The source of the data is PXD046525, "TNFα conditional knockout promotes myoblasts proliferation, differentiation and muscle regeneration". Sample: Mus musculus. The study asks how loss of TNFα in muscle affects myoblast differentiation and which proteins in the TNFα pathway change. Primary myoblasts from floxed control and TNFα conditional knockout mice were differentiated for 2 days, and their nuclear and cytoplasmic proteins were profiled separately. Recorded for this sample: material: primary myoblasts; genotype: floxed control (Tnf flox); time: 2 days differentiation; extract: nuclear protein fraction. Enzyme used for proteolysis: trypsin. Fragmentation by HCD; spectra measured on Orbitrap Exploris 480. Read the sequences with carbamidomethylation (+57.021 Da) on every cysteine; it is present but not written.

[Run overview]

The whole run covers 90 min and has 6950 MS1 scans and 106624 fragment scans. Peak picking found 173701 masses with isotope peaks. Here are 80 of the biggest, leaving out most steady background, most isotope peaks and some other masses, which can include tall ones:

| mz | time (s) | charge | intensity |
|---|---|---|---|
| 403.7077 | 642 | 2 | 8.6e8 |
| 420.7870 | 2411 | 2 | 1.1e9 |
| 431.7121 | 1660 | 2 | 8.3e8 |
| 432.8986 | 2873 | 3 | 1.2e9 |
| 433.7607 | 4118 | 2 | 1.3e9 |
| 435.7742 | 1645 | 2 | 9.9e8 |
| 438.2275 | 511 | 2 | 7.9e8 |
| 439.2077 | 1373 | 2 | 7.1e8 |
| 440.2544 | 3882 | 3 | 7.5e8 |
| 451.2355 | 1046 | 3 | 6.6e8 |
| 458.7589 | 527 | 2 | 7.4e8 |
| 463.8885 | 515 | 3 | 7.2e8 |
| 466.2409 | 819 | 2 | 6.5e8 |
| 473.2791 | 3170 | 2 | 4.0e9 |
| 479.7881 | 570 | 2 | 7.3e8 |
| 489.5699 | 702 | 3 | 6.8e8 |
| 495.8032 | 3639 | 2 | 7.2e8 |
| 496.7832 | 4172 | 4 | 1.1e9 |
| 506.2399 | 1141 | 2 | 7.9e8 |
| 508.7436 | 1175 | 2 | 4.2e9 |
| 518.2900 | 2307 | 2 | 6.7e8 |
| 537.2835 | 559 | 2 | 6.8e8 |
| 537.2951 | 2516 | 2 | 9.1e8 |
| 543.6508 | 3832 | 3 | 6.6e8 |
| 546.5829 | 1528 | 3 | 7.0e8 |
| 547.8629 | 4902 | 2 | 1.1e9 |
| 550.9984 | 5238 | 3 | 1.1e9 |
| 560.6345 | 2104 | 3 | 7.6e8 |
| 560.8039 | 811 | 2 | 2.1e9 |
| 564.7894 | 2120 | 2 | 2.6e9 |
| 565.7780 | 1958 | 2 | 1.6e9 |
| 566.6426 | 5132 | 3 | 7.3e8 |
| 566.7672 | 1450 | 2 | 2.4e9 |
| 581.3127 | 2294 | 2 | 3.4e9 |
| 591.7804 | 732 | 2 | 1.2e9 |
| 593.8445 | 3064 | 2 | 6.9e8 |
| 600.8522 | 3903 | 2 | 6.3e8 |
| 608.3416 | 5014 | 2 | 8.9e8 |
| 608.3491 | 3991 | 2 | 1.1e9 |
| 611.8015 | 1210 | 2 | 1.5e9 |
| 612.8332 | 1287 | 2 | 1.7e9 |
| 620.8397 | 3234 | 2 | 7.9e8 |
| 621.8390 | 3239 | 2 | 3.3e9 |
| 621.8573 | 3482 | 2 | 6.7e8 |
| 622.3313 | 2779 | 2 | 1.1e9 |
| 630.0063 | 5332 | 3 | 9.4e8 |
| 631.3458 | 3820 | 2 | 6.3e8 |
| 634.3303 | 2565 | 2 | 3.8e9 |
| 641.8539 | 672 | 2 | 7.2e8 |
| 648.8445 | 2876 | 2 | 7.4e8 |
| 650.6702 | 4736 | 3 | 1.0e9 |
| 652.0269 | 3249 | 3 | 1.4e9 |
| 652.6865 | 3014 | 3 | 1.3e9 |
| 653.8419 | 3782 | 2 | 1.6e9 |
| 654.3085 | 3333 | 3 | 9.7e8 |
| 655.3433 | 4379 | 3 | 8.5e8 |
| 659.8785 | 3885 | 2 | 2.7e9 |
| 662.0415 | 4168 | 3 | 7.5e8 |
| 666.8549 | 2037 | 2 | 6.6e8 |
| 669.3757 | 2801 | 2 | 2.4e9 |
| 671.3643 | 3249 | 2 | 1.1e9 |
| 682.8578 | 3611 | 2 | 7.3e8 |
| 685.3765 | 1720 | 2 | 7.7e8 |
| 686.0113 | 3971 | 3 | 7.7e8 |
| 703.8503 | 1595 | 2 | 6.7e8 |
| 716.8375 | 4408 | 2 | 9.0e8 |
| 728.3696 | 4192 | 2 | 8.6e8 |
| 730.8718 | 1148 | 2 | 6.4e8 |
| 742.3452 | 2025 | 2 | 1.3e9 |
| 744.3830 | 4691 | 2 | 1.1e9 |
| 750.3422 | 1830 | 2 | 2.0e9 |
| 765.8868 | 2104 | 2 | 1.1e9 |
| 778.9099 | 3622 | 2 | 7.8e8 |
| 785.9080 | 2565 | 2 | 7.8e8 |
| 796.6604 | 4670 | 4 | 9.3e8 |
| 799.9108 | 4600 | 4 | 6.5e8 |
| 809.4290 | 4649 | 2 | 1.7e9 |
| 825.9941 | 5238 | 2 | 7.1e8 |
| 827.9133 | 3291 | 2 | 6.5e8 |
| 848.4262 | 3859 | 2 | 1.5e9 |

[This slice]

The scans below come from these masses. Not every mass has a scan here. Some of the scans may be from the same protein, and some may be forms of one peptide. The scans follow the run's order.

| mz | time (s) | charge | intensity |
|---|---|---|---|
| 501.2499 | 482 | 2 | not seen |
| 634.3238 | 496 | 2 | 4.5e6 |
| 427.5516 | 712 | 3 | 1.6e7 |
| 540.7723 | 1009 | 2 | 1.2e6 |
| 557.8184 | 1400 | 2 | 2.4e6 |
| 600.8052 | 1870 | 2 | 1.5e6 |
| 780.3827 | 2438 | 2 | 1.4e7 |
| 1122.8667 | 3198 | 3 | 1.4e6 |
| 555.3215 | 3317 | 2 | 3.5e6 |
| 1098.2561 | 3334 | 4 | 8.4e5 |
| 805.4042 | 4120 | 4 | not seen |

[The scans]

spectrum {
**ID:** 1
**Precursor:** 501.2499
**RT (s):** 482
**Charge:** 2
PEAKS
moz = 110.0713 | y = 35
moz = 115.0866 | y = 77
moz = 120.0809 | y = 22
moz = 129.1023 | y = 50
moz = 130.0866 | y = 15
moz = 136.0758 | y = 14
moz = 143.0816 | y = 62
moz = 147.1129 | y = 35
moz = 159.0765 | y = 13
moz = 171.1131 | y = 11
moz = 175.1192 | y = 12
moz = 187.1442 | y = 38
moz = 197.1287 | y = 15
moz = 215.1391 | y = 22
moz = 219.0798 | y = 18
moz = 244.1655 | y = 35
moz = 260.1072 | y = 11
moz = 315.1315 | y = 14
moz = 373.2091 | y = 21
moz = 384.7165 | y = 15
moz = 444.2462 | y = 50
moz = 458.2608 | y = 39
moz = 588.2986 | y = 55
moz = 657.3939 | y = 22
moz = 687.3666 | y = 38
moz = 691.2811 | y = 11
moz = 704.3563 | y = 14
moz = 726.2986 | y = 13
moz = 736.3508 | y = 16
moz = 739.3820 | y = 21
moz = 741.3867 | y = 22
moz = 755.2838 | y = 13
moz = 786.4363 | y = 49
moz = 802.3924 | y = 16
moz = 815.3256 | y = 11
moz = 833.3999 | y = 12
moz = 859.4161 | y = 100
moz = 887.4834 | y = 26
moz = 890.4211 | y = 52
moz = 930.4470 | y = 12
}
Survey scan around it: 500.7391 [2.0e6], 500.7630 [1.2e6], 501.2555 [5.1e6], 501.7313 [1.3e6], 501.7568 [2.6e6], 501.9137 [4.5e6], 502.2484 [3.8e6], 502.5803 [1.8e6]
Possible peptides: {"AAGDVSQEPK": "99%"}
Protein: High mobility group nucleosome-binding domain-containing protein 5 (Hmgn5, Q9JL35)
Explained peaks: y1 147.1129; y2 244.1655; y3 373.2091; y5 588.2986; y6 687.3666; y7 802.3924; y8 859.4161; y9 930.4470; b2 143.0816; b4 315.1315; y1-H2O 129.1023; y1-NH3 130.0866; a2 115.0866

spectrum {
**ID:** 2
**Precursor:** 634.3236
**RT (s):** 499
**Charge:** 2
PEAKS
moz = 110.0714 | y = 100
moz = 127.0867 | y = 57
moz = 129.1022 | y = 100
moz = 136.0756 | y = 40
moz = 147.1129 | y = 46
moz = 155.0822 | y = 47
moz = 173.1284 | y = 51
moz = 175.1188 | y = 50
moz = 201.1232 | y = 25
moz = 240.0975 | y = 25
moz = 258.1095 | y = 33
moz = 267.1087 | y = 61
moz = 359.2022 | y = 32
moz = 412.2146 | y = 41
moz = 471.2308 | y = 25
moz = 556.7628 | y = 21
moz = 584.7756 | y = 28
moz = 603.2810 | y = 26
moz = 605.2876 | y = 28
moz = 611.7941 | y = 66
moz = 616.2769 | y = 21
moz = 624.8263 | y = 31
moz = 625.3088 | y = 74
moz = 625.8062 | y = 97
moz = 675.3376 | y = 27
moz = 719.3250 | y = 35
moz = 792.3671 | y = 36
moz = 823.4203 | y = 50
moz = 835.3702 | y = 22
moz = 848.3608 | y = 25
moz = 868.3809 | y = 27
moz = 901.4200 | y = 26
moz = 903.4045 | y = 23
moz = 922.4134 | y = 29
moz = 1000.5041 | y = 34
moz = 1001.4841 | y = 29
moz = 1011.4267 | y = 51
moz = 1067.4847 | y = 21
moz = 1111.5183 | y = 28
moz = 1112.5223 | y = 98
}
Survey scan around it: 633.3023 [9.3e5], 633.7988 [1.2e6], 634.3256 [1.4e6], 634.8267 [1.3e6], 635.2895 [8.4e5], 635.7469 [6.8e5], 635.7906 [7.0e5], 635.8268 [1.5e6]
Possible peptides: unassigned

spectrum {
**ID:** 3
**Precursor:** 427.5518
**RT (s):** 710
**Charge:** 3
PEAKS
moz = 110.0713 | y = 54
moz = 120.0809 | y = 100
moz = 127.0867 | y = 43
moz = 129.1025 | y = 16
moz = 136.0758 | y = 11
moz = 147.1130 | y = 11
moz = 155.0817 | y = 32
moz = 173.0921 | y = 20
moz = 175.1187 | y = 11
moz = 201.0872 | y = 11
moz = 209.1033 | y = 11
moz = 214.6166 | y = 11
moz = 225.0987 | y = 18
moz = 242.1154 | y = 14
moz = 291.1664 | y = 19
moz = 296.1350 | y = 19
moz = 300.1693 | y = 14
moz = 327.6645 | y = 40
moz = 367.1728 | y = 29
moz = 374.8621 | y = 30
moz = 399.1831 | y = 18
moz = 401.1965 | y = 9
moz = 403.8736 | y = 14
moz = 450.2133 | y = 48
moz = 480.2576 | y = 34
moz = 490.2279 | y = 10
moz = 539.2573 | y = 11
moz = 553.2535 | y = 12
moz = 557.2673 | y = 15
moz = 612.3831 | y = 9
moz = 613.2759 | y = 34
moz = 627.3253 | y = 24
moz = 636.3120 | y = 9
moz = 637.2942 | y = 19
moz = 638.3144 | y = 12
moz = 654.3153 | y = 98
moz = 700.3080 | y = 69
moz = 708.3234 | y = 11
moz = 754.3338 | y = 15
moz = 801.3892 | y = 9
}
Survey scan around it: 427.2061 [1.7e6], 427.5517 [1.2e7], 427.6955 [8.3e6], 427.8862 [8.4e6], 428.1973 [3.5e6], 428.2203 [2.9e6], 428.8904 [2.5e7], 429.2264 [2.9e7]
Possible peptides: {"ASHALFPEHSGK": "99%"}
Protein: Apoptotic chromatin condensation inducer in the nucleus (Acin1, Q9JIX8)
Explained peaks: y1 147.1130; y3 291.1664; y4^2 214.6166; y5 557.2673; y6 654.3153; y6^2 327.6645; y7 801.3892; y7^2 401.1965; y10^3 374.8621; y11^3 403.8736; b3 296.1350; b4 367.1728; b5 480.2576; b6 627.3253; b10^2 539.2573; y1-H2O 129.1025; y6-H2O 636.3120; y6-NH3 637.2942; internal-HA 209.1033; internal-SH 225.0987; immonium H 110.0713; immonium F 120.0809
Probably co-isolated: GPSYGMSR, 2+, precursor 427.70. Ions: b2 155.0817; y1 175.1187; b3 242.1154; y4 450.2133; y5 613.2759; y6 700.3080

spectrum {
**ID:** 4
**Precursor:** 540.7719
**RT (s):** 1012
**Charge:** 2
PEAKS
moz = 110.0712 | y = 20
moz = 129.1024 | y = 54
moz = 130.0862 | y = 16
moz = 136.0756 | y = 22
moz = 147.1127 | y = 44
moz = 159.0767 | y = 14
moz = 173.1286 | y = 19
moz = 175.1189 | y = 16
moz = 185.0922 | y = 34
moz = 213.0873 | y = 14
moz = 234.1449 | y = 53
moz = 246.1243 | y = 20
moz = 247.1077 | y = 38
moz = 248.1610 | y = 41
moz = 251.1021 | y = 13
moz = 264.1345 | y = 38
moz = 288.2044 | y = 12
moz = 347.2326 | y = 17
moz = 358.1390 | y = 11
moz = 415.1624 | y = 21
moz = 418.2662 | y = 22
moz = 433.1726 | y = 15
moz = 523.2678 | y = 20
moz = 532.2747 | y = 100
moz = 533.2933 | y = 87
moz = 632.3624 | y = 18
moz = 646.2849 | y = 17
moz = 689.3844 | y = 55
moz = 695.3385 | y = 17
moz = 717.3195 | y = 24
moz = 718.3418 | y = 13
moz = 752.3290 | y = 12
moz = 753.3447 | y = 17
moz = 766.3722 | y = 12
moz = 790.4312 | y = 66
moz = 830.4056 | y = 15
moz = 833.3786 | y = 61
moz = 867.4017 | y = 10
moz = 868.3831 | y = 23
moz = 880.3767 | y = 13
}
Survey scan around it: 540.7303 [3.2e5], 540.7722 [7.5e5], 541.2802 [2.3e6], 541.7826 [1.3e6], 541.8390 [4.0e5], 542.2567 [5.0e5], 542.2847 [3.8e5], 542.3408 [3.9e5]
Possible peptides: {"GRLDFEDTK": "99%"}
Protein: Protocadherin gamma-C3 (Pcdhgc3, Q91XX1)
Explained peaks: y1 147.1127; y2 248.1610; y7 867.4017; b6 718.3418; b7 833.3786; y1-H2O 129.1024; y1-NH3 130.0862

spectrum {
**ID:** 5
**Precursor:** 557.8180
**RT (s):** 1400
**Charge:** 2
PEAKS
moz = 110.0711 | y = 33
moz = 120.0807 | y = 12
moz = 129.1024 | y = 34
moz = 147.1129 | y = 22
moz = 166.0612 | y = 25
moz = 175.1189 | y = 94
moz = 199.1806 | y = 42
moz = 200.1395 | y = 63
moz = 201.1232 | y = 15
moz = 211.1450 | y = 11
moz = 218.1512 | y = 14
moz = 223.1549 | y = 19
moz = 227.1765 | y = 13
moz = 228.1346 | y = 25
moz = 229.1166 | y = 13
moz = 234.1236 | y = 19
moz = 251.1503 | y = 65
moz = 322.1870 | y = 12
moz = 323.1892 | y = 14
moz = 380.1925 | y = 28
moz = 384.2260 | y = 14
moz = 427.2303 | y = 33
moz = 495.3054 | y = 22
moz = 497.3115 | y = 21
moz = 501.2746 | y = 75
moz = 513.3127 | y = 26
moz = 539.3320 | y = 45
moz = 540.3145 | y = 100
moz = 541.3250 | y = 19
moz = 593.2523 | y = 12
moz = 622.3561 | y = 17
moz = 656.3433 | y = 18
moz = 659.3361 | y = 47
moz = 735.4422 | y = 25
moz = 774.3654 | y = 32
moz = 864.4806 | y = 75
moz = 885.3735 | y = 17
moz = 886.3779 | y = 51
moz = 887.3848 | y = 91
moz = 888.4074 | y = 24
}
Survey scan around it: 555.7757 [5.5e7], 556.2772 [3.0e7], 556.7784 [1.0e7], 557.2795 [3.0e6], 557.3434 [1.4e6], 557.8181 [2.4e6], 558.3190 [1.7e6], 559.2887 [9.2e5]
Possible peptides: {"LHEIYIQAK": "99%"}
Protein: Protocadherin gamma-C3 (Pcdhgc3, Q91XX1)
Explained peaks: y1 147.1129; y2 218.1512; y5 622.3561; y6 735.4422; y7 864.4806; y8^2 501.2746; b2 251.1503; b3 380.1925; b5 656.3433; y1-H2O 129.1024; y2-H2O 200.1395; y2-NH3 201.1232; a2 223.1549; immonium H 110.0711

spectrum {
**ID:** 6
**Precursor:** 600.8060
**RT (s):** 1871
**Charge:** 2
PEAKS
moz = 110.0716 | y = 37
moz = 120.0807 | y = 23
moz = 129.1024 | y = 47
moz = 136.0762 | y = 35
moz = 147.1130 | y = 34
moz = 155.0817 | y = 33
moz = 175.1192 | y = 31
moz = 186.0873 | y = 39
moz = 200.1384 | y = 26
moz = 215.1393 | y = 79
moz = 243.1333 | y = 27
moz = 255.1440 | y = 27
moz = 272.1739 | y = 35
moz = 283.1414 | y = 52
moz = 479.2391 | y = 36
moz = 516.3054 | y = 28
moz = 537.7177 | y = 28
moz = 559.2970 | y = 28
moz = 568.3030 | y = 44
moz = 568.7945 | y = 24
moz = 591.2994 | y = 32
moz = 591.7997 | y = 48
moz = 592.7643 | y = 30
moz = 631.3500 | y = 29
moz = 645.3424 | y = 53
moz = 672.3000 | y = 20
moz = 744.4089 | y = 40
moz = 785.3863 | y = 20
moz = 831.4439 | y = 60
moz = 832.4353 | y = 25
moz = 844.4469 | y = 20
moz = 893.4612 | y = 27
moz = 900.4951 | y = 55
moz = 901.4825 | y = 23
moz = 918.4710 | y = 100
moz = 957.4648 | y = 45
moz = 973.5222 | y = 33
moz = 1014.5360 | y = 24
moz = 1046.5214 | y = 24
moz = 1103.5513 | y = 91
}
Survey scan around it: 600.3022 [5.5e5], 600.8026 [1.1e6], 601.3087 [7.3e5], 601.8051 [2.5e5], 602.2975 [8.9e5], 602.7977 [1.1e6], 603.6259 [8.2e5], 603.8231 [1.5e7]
Possible peptides: {"PGQSSVEMLPR": "99%"}
Protein: Protocadherin gamma-C3 (Pcdhgc3, Q91XX1)
Explained peaks: y1 175.1192; y2 272.1739; y4 516.3054; y5 645.3424; y6 744.4089; y7 831.4439; y8 918.4710; y9 1046.5214; y10 1103.5513; b2 155.0817; b3 283.1414; a3 255.1440; prec-H2O^2 591.7997; internal-GQ 186.0873

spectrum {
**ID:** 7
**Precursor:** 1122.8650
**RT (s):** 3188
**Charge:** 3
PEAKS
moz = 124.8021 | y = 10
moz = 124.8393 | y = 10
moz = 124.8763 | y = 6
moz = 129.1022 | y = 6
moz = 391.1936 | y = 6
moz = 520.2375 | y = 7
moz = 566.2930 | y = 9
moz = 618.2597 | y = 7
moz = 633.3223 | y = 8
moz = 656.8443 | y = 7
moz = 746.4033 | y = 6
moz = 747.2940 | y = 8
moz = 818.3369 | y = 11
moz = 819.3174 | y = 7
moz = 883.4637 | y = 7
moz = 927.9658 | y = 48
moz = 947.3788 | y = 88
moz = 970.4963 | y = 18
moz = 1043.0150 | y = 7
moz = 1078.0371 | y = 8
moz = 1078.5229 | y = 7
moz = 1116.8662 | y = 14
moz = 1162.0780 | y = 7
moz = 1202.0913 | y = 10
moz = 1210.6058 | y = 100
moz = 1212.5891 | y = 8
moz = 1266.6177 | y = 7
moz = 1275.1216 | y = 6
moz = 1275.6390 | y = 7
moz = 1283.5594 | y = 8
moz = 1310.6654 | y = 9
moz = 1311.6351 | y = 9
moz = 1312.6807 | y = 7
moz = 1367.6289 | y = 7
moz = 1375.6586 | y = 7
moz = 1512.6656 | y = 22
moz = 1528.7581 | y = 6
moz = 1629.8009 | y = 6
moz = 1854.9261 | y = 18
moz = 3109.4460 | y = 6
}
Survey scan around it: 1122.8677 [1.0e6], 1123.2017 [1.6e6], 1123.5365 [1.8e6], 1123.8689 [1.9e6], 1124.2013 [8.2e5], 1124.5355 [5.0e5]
Possible peptides: {"KCEAEEAEPPAATQPQTSETQISHLLESER": "99%"}
Protein: Apoptotic chromatin condensation inducer in the nucleus (Acin1, Q9JIX8)
Explained peaks: y3 391.1936; y4 520.2375; y5 633.3223; y6 746.4033; y7 883.4637; y8 970.4963; y11 1312.6807; y11^2 656.8443; y13 1528.7581; y14 1629.8009; y16 1854.9261; y16^2 927.9658; y19^2 1078.0371; y21^2 1162.0780; y22^2 1210.6058; y23^2 1275.1216; y24^2 1310.6654; b5 618.2597; b6 747.2940; b7 818.3369; b8 947.3788; b12 1283.5594; b14 1512.6656; b25^2 1367.6289; y22-NH3^2 1202.0913; y23-NH3^2 1266.6177; prec-H2O^3 1116.8662; internal-PPAATQ 566.2930

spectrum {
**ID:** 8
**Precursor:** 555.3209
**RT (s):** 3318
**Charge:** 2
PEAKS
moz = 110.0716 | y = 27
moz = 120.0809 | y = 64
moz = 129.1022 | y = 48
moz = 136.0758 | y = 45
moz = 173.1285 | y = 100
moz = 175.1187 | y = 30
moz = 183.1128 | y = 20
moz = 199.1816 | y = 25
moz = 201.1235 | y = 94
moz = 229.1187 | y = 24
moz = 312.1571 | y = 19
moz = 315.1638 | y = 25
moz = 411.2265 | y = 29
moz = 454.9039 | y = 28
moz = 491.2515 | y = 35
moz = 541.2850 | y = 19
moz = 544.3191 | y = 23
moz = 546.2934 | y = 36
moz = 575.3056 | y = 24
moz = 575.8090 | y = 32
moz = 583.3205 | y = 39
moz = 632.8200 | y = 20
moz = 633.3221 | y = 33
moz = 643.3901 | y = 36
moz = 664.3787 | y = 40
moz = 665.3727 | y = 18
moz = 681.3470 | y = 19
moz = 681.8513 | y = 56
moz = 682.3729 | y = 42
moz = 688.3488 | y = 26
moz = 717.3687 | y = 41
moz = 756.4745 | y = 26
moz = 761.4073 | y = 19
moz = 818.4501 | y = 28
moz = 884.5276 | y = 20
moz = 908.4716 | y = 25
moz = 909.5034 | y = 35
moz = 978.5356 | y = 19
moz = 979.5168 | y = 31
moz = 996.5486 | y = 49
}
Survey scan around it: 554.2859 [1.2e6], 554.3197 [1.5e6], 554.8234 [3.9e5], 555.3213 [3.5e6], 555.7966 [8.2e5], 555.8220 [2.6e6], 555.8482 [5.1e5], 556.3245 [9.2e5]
Possible peptides: {"ISNIVHISNL": "99%"}
Protein: Apoptotic chromatin condensation inducer in the nucleus (Acin1, Q9JIX8)
Explained peaks: y5 583.3205; y9 996.5486; b2 201.1235; b3 315.1638; b6 664.3787; b9 978.5356; y2-NH3 229.1187; y9-NH3 979.5168; b2-H2O 183.1128; b4-NH3 411.2265; a2 173.1285; immonium H 110.0716

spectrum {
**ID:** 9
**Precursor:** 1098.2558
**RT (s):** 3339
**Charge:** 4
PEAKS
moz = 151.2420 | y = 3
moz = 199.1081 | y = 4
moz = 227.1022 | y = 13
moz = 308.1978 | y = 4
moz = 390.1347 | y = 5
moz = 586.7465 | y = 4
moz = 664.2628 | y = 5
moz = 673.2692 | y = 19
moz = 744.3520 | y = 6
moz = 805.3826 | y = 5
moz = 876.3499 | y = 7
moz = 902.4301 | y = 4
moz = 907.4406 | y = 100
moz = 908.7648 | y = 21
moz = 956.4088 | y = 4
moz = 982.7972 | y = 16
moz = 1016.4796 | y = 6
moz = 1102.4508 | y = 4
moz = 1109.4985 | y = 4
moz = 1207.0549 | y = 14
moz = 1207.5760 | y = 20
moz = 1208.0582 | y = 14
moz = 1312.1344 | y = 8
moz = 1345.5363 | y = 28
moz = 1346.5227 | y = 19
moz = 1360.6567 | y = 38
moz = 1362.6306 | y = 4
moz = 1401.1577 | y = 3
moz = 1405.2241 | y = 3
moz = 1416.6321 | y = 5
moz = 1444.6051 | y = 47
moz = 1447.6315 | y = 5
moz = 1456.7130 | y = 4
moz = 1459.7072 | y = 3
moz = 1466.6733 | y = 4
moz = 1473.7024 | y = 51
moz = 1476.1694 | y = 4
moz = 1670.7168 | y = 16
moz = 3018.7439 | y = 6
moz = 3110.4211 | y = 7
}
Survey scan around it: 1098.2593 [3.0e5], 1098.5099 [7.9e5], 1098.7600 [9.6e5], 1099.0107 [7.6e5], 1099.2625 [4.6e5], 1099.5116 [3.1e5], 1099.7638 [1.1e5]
Possible peptides: {"[+42.0106]-MDTSENRPENEVPEPPLPVADQVSNDERPEGGAEEEEKK": "60%", "other": "40%"}
Protein: Apoptotic chromatin condensation inducer in the nucleus (Acin1, Q9JIX8), if the peptide is right
Explained peaks: y13^2 744.3520; y22^2 1207.0549; y24^2 1312.1344; y25^2 1360.6567; y25^3 907.4406; y27^2 1473.7024; y27^3 982.7972; b3 390.1347; b7 876.3499; b9 1102.4508; b11 1345.5363; b11^2 673.2692; b12 1444.6051; b14 1670.7168; b11-H2O^2 664.2628; internal-PE-CO 199.1081; internal-PE 227.1022; internal-PPL 308.1978

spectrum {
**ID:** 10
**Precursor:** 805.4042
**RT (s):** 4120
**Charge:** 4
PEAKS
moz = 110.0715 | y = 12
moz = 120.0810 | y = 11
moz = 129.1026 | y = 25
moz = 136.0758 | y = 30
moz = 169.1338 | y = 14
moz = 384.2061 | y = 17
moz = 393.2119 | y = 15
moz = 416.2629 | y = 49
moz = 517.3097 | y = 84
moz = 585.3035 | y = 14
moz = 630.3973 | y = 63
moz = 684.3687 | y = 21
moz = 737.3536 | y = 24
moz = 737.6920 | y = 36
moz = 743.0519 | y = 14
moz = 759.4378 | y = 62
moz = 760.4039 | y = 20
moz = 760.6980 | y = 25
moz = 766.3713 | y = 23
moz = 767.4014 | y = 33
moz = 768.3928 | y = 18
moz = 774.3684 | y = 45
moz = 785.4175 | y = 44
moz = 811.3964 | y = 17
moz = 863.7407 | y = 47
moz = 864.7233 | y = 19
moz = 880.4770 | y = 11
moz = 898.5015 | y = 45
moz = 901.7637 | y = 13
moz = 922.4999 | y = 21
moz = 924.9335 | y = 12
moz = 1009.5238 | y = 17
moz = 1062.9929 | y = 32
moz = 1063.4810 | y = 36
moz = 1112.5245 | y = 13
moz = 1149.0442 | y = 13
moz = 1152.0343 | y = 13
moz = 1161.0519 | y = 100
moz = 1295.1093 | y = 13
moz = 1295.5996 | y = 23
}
Possible peptides: {"KDNVAGVTLPVFEHYHEGTDSYELTGLAR": "90%"}
Protein: V-type proton ATPase subunit D (Atp6v1d, P57746)
Explained peaks: y4 416.2629; y5 517.3097; y6 630.3973; y7 759.4378; y8 922.4999; y9 1009.5238; y16^2 924.9335; y18^2 1062.9929; y19^2 1112.5245; y20^2 1161.0519; y20^3 774.3684; b6 585.3035; b7 684.3687; b8 785.4175; b8^2 393.2119; b9 898.5015; b20^3 737.3536; b21^2 1149.0442; b21^3 766.3713; b23^2 1295.1093; b23^3 863.7407; y20-H2O^2 1152.0343; b8-H2O 767.4014; b8-NH3 768.3928; b8-H2O^2 384.2061; immonium H 110.0715; immonium F 120.0810; immonium Y 136.0758; b20^3+i 737.6920; b23^2+i 1295.5996

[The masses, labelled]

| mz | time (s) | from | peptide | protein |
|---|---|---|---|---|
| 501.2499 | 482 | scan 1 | AAGDVSQEPK | Hmgn5 |
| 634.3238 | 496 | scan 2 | unlabelled | - |
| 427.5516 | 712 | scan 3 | ASHALFPEHSGK | Acin1 |
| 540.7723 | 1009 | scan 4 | GRLDFEDTK | Pcdhgc3 |
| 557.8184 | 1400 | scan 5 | LHEIYIQAK | Pcdhgc3 |
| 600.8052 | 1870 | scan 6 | PGQSSVEMLPR | Pcdhgc3 |
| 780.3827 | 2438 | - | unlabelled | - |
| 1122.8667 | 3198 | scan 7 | KCEAEEAEPPAATQPQTSETQISHLLESER | Acin1 |
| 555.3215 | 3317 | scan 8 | ISNIVHISNL | Acin1 |
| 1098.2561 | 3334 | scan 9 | [+42.0106]-MDTSENRPENEVPEPPLPVADQVSNDERPEGGAEEEEKK (uncertain) | Acin1, if the peptide is right |
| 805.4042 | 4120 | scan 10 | KDNVAGVTLPVFEHYHEGTDSYELTGLAR | Atp6v1d |

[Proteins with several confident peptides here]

- Scans 3, 7 and 8: 3 peptides of Apoptotic chromatin condensation inducer in the nucleus (Acin1, Q9JIX8). These scans cover residues 560-571, 732-761 and 1009-1018 of its 1338 residues. Scan 9 may belong here too.
- Scans 4, 5 and 6: 3 peptides of Protocadherin gamma-C3 (Pcdhgc3, Q91XX1). These scans cover residues 308-325 and 572-582 of its 934 residues.